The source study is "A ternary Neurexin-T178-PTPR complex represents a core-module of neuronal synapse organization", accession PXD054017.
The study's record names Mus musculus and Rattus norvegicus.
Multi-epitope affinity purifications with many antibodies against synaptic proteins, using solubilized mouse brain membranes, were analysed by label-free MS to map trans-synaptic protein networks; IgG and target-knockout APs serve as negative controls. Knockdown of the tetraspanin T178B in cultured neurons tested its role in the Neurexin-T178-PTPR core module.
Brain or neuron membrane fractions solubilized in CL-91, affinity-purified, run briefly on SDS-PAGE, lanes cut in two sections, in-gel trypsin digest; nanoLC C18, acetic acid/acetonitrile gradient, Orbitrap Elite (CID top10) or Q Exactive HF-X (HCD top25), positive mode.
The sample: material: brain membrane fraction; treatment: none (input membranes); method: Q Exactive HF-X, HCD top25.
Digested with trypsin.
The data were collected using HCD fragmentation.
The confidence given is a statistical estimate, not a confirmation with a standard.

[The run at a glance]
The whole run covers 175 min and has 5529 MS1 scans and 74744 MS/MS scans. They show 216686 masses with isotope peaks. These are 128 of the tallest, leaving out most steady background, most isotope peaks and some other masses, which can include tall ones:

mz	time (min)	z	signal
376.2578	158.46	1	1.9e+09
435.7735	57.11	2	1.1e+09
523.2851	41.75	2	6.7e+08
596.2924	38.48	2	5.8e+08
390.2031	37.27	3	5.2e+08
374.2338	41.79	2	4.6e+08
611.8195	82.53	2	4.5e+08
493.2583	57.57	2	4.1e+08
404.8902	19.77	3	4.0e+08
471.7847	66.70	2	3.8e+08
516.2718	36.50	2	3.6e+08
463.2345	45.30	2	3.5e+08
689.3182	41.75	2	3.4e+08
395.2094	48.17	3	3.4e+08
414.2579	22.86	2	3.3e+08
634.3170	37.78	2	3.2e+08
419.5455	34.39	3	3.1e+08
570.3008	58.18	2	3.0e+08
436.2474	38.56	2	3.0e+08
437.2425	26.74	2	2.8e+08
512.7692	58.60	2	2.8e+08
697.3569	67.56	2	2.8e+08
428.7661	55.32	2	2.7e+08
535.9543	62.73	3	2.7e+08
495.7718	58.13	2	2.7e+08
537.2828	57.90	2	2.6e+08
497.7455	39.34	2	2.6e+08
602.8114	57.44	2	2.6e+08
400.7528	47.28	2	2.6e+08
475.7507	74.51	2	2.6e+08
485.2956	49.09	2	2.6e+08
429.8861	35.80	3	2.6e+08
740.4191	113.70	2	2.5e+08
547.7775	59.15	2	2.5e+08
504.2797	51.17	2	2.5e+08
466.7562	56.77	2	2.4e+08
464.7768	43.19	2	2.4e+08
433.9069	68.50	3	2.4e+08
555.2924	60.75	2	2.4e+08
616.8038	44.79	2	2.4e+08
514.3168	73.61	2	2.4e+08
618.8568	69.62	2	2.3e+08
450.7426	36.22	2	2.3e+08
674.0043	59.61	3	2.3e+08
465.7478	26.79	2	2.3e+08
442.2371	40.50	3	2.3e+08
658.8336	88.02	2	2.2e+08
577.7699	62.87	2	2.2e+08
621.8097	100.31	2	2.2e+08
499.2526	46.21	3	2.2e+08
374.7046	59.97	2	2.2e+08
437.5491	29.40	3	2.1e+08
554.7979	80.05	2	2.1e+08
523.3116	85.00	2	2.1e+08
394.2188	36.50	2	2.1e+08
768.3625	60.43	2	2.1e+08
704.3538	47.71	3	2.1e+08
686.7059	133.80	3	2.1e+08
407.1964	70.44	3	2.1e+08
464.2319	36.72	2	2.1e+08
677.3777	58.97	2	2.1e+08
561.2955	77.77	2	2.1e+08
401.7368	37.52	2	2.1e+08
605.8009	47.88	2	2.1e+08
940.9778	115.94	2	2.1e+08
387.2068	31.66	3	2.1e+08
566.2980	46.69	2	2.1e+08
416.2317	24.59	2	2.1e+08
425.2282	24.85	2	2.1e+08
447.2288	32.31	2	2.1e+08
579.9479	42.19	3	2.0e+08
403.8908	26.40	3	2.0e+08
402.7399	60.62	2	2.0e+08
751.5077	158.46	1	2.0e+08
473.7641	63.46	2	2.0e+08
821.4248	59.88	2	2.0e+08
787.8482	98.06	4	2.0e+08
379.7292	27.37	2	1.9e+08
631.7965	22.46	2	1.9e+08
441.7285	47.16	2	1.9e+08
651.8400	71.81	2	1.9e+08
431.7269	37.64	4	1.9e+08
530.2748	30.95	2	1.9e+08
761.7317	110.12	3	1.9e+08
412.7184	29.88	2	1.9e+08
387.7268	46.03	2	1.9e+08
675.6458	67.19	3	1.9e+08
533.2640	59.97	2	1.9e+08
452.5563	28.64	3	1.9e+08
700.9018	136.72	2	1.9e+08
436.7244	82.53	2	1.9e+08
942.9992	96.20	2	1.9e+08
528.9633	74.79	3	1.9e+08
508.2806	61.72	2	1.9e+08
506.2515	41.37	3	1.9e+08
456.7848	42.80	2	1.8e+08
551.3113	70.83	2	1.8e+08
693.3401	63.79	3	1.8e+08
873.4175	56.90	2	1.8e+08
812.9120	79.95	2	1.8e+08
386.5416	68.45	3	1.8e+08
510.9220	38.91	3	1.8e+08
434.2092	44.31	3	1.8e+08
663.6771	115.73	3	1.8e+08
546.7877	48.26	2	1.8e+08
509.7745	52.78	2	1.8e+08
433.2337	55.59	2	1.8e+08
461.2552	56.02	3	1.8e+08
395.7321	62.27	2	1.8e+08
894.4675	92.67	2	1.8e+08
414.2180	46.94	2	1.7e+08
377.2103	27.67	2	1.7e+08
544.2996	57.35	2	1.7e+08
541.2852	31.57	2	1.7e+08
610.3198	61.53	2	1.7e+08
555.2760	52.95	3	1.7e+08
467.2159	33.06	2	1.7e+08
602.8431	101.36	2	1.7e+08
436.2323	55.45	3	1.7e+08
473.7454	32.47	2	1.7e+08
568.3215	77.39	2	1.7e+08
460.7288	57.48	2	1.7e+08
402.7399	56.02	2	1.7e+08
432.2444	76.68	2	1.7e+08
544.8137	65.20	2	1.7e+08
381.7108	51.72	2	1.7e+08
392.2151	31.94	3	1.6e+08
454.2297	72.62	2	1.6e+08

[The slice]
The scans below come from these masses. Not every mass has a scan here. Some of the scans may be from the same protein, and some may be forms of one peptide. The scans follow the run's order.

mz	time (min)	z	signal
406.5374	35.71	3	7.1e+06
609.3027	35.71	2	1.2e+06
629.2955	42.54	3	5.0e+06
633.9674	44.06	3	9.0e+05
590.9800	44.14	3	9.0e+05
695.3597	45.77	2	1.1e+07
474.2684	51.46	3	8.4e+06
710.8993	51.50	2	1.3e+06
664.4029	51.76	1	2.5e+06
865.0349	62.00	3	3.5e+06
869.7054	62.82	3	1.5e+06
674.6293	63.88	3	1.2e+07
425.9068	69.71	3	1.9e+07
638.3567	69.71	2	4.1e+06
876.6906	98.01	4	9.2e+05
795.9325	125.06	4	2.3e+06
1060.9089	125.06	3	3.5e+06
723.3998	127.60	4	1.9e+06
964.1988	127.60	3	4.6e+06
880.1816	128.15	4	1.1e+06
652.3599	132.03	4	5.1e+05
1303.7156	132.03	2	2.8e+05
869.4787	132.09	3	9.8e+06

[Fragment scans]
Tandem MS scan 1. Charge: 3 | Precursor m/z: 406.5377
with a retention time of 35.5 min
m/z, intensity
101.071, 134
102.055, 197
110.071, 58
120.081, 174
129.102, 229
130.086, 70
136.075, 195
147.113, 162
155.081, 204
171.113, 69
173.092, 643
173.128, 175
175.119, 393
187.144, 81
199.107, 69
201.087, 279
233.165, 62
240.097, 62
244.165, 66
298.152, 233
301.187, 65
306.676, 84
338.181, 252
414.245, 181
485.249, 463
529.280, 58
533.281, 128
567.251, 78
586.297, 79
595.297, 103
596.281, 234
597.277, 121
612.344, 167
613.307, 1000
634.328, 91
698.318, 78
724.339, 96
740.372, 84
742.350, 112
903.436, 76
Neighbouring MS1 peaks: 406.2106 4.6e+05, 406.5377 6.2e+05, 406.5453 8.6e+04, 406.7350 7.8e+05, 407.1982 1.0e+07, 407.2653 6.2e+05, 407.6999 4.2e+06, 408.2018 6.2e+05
Shortlist:
#1 ADKYGPGPMGPK [90%]
Protein: Protein bassoon (Bsn, O88737)
Peak annotations: 129.10 y1-H2O+, 136.08 imm(Y), 147.11 y1+, 740.37 y8+, 586.30 y6+, 903.44 y9+, 130.09 y1-NH3+, 244.17 y2+, 301.19 y3+, 529.28 y5+

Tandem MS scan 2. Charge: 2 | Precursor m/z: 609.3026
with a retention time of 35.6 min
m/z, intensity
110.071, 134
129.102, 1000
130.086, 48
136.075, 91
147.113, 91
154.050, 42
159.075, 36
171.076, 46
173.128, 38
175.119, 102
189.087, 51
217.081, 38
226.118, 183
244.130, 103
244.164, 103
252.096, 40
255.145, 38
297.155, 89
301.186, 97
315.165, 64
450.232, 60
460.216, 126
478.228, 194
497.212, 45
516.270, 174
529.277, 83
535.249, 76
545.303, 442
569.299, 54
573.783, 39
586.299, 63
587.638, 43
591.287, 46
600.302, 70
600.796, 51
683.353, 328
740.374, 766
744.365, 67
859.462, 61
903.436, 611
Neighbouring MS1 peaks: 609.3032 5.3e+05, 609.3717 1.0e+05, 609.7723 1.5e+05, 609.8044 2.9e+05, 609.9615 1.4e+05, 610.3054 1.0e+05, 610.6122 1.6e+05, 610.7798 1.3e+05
The same neutral mass as scan 1, at another charge and at about the same time. The peaks in common include scan 1's y1+, y2+, y3+, y5+, y6+, y8+ and y9+.
Shortlist:
#1 ADKYGPGPMGPK [99%]
Protein: Protein bassoon (Bsn, O88737)
Peak annotations: 129.10 y1-H2O+, 740.37 y8+, 903.44 y9+, 683.35 y7+, 478.23 b4+, 516.27 y10++, 460.22 b4-H2O+, 244.16 y2+, 244.13 DK internal, 301.19 y3+, 136.08 imm(Y), 147.11 y1+, 297.16 b3-H2O+, 529.28 y5+, 535.25 b5+, 315.17 b3+, 586.30 y6+, 450.23 a4+, 130.09 y1-NH3+, 573.78 y11++, 159.08 a2+

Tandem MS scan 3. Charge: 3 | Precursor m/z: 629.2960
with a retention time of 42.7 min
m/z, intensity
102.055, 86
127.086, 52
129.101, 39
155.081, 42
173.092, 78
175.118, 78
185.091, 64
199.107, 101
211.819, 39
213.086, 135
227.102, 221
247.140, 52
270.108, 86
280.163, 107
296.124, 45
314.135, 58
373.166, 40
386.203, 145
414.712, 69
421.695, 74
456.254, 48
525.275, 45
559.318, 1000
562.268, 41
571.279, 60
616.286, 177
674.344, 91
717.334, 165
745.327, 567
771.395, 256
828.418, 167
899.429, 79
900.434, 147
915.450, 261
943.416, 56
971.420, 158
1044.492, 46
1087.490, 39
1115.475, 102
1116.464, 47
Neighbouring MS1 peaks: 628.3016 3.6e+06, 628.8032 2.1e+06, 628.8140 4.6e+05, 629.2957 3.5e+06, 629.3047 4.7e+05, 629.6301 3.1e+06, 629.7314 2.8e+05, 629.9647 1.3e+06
Shortlist:
#1 LRDAC[Carbamidomethyl]EPESGPDPSTVR [99%]
Protein: Protein bassoon (Bsn, O88737)
Peak annotations: 559.32 y5+, 745.33 b6+, 915.45 y9+, 771.40 y7+, 227.10 EP internal, 616.29 b5+, 828.42 y8+, 717.33 a6+, 971.42 b8+, 386.20 y7++, 213.09 PD internal, 280.16 y5++, 1115.48 b10+, 199.11 EP-CO internal, 674.34 y6+, 102.06 imm(E), 270.11 GPD internal, 175.12 y1+, 421.70 b7++, 414.71 y8++, 185.09 PS internal, 571.28 y11++, 314.14 PES internal, 943.42 a8+, 127.09 b2-NH3++, 456.25 b4+, 1116.46 b10+ M+1, 1044.49 y10+, 296.12 PES-H2O internal, 155.08 GP internal, 562.27 y11-H2O++, 373.17 b6++, 1087.49 a10+

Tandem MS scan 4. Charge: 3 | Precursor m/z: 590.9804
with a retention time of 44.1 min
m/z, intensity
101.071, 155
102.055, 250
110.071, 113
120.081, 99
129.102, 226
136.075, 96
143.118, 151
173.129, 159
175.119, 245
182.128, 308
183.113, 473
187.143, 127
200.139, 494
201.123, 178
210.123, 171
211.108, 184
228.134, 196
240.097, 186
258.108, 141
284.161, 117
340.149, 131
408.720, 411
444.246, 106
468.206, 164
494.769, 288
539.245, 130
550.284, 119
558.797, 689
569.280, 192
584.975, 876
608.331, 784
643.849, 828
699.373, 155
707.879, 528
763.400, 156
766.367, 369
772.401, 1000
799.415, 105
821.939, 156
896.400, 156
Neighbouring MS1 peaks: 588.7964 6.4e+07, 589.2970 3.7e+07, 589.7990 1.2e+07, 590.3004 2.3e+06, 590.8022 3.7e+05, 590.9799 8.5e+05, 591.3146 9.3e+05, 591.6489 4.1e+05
Shortlist:
#1 QVEQAVQTAPYR[Methyl]GGPR [90%]
Protein: Protein bassoon (Bsn, O88737)
Peak annotations: 772.40 y14++, 584.98 precursor-H2O+++, 643.85 y12++, 608.33 y11++, 558.80 y10++, 707.88 y13++, 200.14 a2+, 766.37 b7-NH3+, 494.77 y9++, 102.06 imm(E), 175.12 y1+, 228.13 b2+, 240.10 EQ-H2O internal, 211.11 b2-NH3+, 210.12 b2-H2O+, 468.21 b4-NH3+, 763.40 y14-H2O++, 821.94 y15++, 101.07 a1+, 258.11 EQ internal, 340.15 b3-NH3+, 539.25 b5-NH3+, 550.28 y10-NH3++, 444.25 y8++, 799.42 y7-NH3+, 136.08 imm(Y)

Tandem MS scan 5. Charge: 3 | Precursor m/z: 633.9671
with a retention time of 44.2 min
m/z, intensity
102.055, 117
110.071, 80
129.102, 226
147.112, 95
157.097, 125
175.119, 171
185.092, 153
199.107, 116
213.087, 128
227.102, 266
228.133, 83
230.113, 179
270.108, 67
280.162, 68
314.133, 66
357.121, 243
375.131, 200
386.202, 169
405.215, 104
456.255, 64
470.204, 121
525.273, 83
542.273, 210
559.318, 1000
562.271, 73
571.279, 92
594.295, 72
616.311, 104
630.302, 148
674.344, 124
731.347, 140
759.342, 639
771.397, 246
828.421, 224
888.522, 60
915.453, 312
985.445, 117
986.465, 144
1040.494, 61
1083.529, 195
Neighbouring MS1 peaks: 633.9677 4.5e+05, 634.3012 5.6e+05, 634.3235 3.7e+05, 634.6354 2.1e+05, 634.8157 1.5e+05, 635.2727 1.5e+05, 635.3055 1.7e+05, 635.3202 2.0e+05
Compared with scan 3, the neutral mass is about 14.01 Da heavier. Recurring here: that scan's y5+, y5++, y6+, y7+, y7++, y8+, y9+ and y11++. Shifted by that mass: scan 3's b5+ to 630.30, b6+ to 759.34, b8+ to 985.45.
Shortlist:
#1 LRDAC[Propionamide]EPESGPDPSTVR [70%]
Protein: Protein bassoon (Bsn, O88737), if the peptide is right
Peak annotations: 559.32 y5+, 759.34 b6+, 915.45 y9+, 227.10 EP internal, 771.40 y7+, 357.12 AC[Propionamide]E-H2O internal, 828.42 y8+, 375.13 AC[Propionamide]E internal, 175.12 y1+, 386.20 y7++, 185.09 PS internal, 630.30 b5+, 731.35 a6+, 213.09 PD internal, 157.10 PS-CO internal, 674.34 y6+, 985.45 b8+, 102.06 imm(E), 199.11 EP-CO internal, 571.28 y11++, 562.27 y11-H2O++, 280.16 y5++, 270.11 GPD internal, 314.13 PES internal, 456.26 b4+

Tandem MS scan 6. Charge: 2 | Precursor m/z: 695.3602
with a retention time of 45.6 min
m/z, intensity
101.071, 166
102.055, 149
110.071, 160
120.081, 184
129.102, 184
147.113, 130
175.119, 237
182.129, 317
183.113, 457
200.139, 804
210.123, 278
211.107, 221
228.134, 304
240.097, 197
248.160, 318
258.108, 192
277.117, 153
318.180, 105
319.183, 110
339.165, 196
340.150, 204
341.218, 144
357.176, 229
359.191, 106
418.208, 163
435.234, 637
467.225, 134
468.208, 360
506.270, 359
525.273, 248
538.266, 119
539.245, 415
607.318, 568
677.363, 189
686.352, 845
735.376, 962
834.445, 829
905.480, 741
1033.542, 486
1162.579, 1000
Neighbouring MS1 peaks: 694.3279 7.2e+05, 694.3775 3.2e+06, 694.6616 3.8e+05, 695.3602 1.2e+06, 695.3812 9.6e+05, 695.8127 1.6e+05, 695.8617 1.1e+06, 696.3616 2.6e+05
Shortlist:
#1 QVEQAVQTAPYR [99%]
Protein: Protein bassoon (Bsn, O88737)
Peak annotations: 1162.58 y10+, 735.38 y6+, 686.35 precursor-H2O++, 834.45 y7+, 200.14 a2+, 905.48 y8+, 435.23 y3+, 607.32 y5+, 1033.54 y9+, 539.25 b5-NH3+, 468.21 b4-NH3+, 506.27 y4+, 228.13 b2+, 210.12 b2-H2O+, 175.12 y1+, 357.18 b3+, 211.11 b2-NH3+, 340.15 b3-NH3+, 240.10 EQ-H2O internal, 339.17 b3-H2O+, 258.11 EQ internal, 101.07 a1+, 418.21 y3-NH3+, 102.06 imm(E), 467.23 b4-H2O+, 538.27 b5-H2O+, 359.19 y6-H2O++

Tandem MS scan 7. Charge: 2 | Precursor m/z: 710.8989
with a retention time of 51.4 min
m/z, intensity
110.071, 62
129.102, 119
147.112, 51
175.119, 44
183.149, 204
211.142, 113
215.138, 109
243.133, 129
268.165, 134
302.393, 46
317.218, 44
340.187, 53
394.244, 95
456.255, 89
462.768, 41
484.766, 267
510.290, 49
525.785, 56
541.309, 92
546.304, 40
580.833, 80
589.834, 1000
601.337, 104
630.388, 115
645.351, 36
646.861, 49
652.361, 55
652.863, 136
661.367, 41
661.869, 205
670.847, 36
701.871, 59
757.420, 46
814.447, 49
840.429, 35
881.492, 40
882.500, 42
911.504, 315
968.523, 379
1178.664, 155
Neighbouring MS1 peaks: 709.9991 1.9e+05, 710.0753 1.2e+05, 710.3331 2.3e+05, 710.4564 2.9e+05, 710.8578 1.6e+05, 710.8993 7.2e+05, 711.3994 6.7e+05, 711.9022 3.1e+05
Shortlist:
#1 LEPLGPGGVSGRPGK [99%]
Protein: Protein bassoon (Bsn, O88737)
Peak annotations: 589.83 y13++, 968.52 y11+, 911.50 y10+, 484.77 y11++, 183.15 PL-CO internal, 1178.66 y13+, 268.17 PLG internal, 243.13 b2+, 129.10 y1-H2O+, 211.14 PL internal, 215.14 a2+, 601.34 y6+, 541.31 y12++, 456.26 y10++, 580.83 y13-H2O++, 340.19 b3+, 147.11 y1+, 510.29 b5+, 814.45 y9+, 645.35 y14-H2O++

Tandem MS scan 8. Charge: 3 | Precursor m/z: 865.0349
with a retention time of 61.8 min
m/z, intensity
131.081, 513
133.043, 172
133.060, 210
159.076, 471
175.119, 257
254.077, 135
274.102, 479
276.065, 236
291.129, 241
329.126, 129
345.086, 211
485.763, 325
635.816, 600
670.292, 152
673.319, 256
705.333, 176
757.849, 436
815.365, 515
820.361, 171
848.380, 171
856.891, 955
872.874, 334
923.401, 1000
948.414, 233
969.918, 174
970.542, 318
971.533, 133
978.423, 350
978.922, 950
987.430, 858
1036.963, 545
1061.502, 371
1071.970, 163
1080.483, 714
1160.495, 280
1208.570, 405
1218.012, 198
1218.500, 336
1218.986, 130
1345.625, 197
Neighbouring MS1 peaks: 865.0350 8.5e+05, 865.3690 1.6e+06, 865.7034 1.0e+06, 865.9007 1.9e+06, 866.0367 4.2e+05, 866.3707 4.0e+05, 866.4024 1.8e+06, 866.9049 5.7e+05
Shortlist:
#1 SADC[Carbamidomethyl]SVQTDDEDNADWEQPVRR [99%]
Protein: Protein bassoon (Bsn, O88737)
Peak annotations: 923.40 y15++, 978.92 y16-NH3++, 987.43 y16++, 1080.48 y18++, 635.82 y10++, 1036.96 y17++, 815.37 y13++, 131.08 a2+, 274.10 b3+, 159.08 b2+, 757.85 y12++, 978.42 y16-H2O++, 1218.50 y20++ M+1, 872.87 y14++, 485.76 y7++, 1160.50 y19++, 175.12 y1+, 276.07 DC[Carbamidomethyl] internal, 1218.01 y20++, 133.04 imm(C(cam)), 1071.97 y18-NH3++, 1218.99 y20++ M+2
Probable second peptide in the scan: EQQHFLQDC[Carbamidomethyl]QELR [z=2] - 670.29 b5+, 705.33 y5+, 820.36 y6+, 948.41 y7+, 1061.50 y8+, 1208.57 y9+, 1345.63 y10+

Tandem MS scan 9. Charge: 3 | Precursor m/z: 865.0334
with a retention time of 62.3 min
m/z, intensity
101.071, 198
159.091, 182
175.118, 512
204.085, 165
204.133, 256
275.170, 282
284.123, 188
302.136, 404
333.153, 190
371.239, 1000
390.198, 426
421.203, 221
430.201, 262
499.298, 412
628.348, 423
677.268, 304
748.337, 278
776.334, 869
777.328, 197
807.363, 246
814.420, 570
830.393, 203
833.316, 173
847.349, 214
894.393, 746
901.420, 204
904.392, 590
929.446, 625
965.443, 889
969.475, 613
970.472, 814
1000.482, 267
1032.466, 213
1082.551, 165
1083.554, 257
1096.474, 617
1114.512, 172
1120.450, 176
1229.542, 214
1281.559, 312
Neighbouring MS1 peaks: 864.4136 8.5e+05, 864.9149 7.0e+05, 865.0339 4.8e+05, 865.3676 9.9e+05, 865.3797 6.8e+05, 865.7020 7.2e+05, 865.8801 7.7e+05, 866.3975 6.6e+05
Shortlist:
#1 RSADC[Carbamidomethyl]SVQTDDEDNADWEQPVR [99%]
Protein: Protein bassoon (Bsn, O88737)
Peak annotations: 371.24 y3+, 776.33 b7+, 929.45 y7+, 904.39 b8+, 814.42 y6+, 175.12 y1+, 499.30 y4+, 677.27 b6+, 748.34 a7+, 1000.48 y8+, 430.20 b4+, 1229.54 y10+, 101.07 imm(Q), 777.33 b7+ M+1, 159.09 imm(W)
Probable second peptide in the scan: VSDFGQMASGM[Oxidation]NVDAGK [z=2] - 204.13 y2+, 275.17 y3+, 302.14 b3+, 390.20 y4+, 807.36 y8+, 894.39 y9+, 965.44 y10+, 1096.47 y11+, 1281.56 y13+

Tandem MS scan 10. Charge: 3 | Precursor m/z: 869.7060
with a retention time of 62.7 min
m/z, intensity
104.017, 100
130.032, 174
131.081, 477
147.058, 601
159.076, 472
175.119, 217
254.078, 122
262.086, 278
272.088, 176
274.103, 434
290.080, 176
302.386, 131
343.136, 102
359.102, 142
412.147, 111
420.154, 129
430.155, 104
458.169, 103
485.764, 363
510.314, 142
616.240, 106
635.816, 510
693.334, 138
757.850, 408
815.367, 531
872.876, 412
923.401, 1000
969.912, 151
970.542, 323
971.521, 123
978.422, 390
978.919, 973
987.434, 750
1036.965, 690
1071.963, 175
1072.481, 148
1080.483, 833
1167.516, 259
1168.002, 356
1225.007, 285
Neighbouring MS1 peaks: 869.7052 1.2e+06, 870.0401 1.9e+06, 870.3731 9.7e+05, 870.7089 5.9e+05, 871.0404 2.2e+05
Against scan 8, the neutral mass is about 14.01 Da heavier. The peaks in common include that scan's y10++, y12++, y13++, y14++, y15++, y16++, y17++ and y18++. Moved by the same mass, divided by the ion's charge: scan 8's y19++ to 1167.52, y20++ to 1225.01.
Shortlist:
#1 SADC[Propionamide]SVQTDDEDNADWEQPVRR [90%]
Protein: Protein bassoon (Bsn, O88737)
Peak annotations: 923.40 y15++, 978.92 y16-NH3++, 1080.48 y18++, 987.43 y16++, 1036.97 y17++, 815.37 y13++, 635.82 y10++, 131.08 a2+, 159.08 b2+, 274.10 b3+, 872.88 y14++, 757.85 y12++, 485.76 y7++, 1168.00 y19++ M+1, 1225.01 y20++, 262.09 C[Propionamide]S internal, 1167.52 y19++, 175.12 y1+, 290.08 DC[Propionamide] internal, 1071.96 y18-NH3++, 1072.48 y18-NH3++ M+1, 510.31 y4-NH3+, 693.33 y11++, 616.24 b6-H2O+, 430.16 EDNA internal

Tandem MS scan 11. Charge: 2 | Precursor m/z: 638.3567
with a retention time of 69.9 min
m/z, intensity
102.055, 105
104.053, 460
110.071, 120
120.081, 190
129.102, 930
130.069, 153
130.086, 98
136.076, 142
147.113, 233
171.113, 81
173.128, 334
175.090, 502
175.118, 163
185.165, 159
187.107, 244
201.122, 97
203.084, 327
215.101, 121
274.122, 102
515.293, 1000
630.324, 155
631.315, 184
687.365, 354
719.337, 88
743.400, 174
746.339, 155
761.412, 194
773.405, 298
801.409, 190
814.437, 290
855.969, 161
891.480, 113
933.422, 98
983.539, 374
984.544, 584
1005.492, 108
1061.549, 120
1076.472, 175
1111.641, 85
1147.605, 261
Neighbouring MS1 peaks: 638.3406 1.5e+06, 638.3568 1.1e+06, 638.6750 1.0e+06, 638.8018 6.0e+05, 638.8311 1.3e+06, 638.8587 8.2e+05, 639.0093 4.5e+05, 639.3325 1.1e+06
Shortlist:
#1 KYGLALDPVSGR [99%]
Protein: Protein bassoon (Bsn, O88737)
Peak annotations: 515.29 y5+, 984.54 y10+, 814.44 y8+, 1147.61 y11+, 761.41 b7+, 743.40 y7+, 175.12 y1+, 630.32 y6+, 136.08 imm(Y)

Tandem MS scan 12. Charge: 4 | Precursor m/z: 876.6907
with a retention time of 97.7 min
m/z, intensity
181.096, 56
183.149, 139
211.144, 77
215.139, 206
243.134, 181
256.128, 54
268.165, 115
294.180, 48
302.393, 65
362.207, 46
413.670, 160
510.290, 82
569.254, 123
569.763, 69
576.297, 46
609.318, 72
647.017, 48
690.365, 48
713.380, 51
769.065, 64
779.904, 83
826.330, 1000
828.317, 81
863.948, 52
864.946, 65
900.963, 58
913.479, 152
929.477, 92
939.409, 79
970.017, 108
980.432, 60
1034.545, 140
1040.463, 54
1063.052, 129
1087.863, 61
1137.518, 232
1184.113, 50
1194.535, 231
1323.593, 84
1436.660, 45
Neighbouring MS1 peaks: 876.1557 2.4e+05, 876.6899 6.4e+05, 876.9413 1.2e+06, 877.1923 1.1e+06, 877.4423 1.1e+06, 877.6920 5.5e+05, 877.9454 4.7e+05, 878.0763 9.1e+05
Shortlist:
#1 LEPLGPGGVSGRPGKDPGEPAVLEGPTLPC[Carbamidomethyl]C[Propionamide]YGR [35%]
Protein: Protein bassoon (Bsn, O88737), if the peptide is right
Peak annotations: 826.33 y6+, 1137.52 y9+, 1194.54 y10+, 215.14 a2+, 243.13 b2+, 413.67 y6++, 1034.55 b22++, 183.15 PL-CO internal, 569.25 y4+, 268.17 PLG internal, 1323.59 y11+, 510.29 b5+, 939.41 y7+, 211.14 PL internal, 1087.86 y32+++, 900.96 b19++, 1040.46 y8+, 256.13 GPT internal, 1184.11 b25++, 1436.66 y12+

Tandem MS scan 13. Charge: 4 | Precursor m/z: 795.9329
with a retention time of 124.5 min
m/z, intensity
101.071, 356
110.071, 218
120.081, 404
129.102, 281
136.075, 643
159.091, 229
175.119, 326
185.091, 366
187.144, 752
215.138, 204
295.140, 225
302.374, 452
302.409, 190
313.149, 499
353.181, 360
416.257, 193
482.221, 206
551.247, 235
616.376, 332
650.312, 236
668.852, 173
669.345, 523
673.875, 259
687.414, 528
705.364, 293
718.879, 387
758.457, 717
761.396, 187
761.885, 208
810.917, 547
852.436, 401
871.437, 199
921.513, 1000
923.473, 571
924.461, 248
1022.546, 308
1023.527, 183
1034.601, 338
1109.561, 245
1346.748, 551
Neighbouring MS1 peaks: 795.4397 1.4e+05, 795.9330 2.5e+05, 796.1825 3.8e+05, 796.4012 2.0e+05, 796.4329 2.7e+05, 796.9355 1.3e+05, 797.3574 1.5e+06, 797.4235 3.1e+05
Shortlist:
#1 TLPSPPPEEAHLPLAGQVPSQLYAASLLQR [90%]
Protein: Protein bassoon (Bsn, O88737)
Peak annotations: 921.51 y8+, 187.14 a2+, 758.46 y7+, 136.08 imm(Y), 1346.75 y12+, 687.41 y6+, 313.15 PSQ internal, 185.09 PS internal, 101.07 imm(Q), 1034.60 y9+, 616.38 y5+, 175.12 y1+, 673.88 y12++, 295.14 PSQ-H2O internal, 110.07 imm(H), 215.14 b2+, 416.26 y3+

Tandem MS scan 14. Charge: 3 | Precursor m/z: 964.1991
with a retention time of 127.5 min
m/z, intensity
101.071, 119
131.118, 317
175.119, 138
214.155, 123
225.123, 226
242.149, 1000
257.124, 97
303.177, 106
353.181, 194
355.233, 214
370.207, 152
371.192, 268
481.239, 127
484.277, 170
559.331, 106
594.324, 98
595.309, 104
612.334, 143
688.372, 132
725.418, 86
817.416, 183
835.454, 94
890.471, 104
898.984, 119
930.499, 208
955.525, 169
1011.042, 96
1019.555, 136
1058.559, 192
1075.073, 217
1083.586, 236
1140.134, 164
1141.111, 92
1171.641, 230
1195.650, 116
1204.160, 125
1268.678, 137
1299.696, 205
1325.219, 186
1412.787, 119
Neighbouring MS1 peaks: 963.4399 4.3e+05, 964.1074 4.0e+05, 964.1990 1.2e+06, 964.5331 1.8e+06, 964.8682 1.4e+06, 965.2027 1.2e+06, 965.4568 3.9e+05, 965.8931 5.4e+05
Shortlist:
#1 LQLEQIQQLQQQLQLQLEEQKQR [99%]
Protein: Protein bassoon (Bsn, O88737)
Peak annotations: 242.15 b2+, 371.19 QLE internal, 1083.59 y17++, 1171.64 y9+, 225.12 b2-NH3+, 1075.07 y17-NH3++, 355.23 b3+, 930.50 y7+, 1299.70 y10+, 353.18 QLE-H2O internal, 1058.56 y8+, 1325.22 y21++, 817.42 y6+, 484.28 b4+, 955.53 y15++, 1140.13 y18++, 370.21 QIQ internal, 612.33 b5+, 175.12 y1+, 1268.68 y20++, 1019.56 y16++, 688.37 y5+, 1204.16 y19++, 214.16 a2+, 1412.79 y11+, 101.07 imm(Q), 898.98 y14++, 1195.65 y19-NH3++, 303.18 y2+, 559.33 y4+, 890.47 y14-NH3++, 595.31 b5-NH3+, 594.32 b5-H2O+, 257.12 QQ internal, 1011.04 y16-NH3++, 725.42 b6+

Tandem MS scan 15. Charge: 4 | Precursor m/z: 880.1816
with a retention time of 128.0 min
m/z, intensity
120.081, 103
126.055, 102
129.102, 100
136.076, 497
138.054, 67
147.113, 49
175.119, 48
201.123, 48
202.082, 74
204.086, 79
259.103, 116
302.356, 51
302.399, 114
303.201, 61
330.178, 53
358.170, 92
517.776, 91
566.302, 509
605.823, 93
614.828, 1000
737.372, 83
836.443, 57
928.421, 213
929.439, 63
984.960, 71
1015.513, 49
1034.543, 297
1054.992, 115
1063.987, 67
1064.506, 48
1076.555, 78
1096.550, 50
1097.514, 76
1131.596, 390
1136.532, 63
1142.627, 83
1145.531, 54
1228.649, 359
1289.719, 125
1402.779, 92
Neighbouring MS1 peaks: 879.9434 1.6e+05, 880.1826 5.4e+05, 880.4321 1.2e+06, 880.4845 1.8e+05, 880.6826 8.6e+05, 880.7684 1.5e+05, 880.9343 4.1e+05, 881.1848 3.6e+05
Shortlist:
#1 ISKFS[Phospho]PIEEAKDVESDLASYPPPTVSSSLTSR [70%]
Protein: Protein bassoon (Bsn, O88737), if the peptide is right
Peak annotations: 614.83 y12++, 566.30 y11++, 136.08 imm(Y), 1131.60 y11+, 1228.65 y12+, 1034.54 y10+, 928.42 b16++, 1054.99 b19-H2O++, 120.08 imm(F), 605.82 y12-H2O++, 358.17 YPP internal, 517.78 y10++, 737.37 y7+, 984.96 b17++, 1063.99 b19++, 836.44 y8+, 1145.53 b20++, 1064.51 b19++ M+1, 201.12 b2+, 175.12 y1+

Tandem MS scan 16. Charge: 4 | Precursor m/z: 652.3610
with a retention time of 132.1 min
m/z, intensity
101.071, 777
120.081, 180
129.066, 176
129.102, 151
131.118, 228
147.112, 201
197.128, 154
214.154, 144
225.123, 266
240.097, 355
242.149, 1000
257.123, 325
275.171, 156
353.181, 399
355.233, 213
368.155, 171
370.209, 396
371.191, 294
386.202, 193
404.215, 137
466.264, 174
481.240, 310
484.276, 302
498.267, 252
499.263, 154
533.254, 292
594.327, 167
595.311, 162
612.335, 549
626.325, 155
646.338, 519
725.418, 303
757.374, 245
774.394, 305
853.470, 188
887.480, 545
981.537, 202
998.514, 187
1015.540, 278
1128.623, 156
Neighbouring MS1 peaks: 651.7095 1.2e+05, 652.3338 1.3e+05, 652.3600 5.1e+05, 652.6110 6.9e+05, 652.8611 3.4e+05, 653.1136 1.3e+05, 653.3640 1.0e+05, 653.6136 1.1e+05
Relative to scan 14, this peptide measures about 284.16 Da lighter. Shared peaks include scan 14's b2+, b3+, b4+, b5+ and b6+. Shifted by that mass: that scan's y4+ to 275.17 (y2+ here), y5+ to 404.22 (y3+ here), y6+ to 533.25 (y4+ here), y7+ to 646.34 (y5+ here), y8+ to 774.39 (y6+ here).
Shortlist:
#1 LQLEQIQQLQQQLQLQLEEQK [99%]
Protein: Protein bassoon (Bsn, O88737)
Peak annotations: 242.15 b2+, 101.07 imm(Q), 612.34 b5+, 887.48 y7+, 646.34 y5+, 353.18 QLE-H2O internal, 370.21 QIQ internal, 257.12 QQ internal, 774.39 y6+, 725.42 b6+, 484.28 b4+, 371.19 QLE internal, 533.25 y4+, 1015.54 y8+, 225.12 b2-NH3+, 498.27 QIQQ internal, 757.37 y6-NH3+, 355.23 b3+, 981.54 b8+, 147.11 y1+, 386.20 y3-H2O+, 853.47 b7+, 998.51 y8-NH3+, 466.26 b4-H2O+, 594.33 b5-H2O+, 595.31 b5-NH3+, 275.17 y2+, 1128.62 y9+, 499.26 y8-H2O++, 129.10 y1-H2O+, 214.15 a2+, 404.22 y3+

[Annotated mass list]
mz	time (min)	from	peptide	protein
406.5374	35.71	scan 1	ADKYGPGPMGPK	Bsn
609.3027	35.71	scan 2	ADKYGPGPMGPK	Bsn
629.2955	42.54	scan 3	LRDAC[Carbamidomethyl]EPESGPDPSTVR	Bsn
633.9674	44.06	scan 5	LRDAC[Propionamide]EPESGPDPSTVR (uncertain)	Bsn, if the peptide is right
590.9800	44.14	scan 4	QVEQAVQTAPYR[Methyl]GGPR	Bsn
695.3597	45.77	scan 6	QVEQAVQTAPYR	Bsn
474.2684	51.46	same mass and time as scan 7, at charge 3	LEPLGPGGVSGRPGK	Bsn
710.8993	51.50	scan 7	LEPLGPGGVSGRPGK	Bsn
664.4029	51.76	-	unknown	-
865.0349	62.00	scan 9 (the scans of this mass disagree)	RSADC[Carbamidomethyl]SVQTDDEDNADWEQPVR	Bsn
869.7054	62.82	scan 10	SADC[Propionamide]SVQTDDEDNADWEQPVRR	Bsn
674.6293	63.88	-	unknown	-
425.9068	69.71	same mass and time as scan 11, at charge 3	KYGLALDPVSGR	Bsn
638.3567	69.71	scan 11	KYGLALDPVSGR	Bsn
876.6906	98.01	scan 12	LEPLGPGGVSGRPGKDPGEPAVLEGPTLPC[Carbamidomethyl]C[Propionamide]YGR (only a guess)	Bsn, if the peptide is right
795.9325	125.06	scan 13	TLPSPPPEEAHLPLAGQVPSQLYAASLLQR	Bsn
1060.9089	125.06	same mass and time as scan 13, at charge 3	TLPSPPPEEAHLPLAGQVPSQLYAASLLQR	Bsn
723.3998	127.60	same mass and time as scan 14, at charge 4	LQLEQIQQLQQQLQLQLEEQKQR	Bsn
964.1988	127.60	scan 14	LQLEQIQQLQQQLQLQLEEQKQR	Bsn
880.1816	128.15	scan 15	ISKFS[Phospho]PIEEAKDVESDLASYPPPTVSSSLTSR (uncertain)	Bsn, if the peptide is right
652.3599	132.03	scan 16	LQLEQIQQLQQQLQLQLEEQK	Bsn
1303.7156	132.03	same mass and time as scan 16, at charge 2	LQLEQIQQLQQQLQLQLEEQK	Bsn
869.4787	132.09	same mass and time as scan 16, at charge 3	LQLEQIQQLQQQLQLQLEEQK	Bsn

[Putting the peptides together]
- Scans 1, 2, 3, 4, 6, 7, 8, 9, 10, 11, 13, 14 and 16: 11 peptides of Protein bassoon (Bsn, O88737). These scans cover residues 1698-1709, 1781-1796, 2458-2480, 2570-2586, 2614-2636, 2905-2934, 3263-3277 and 3340-3351 of its 3942 residues. Scans 5, 12 and 15 may belong here too.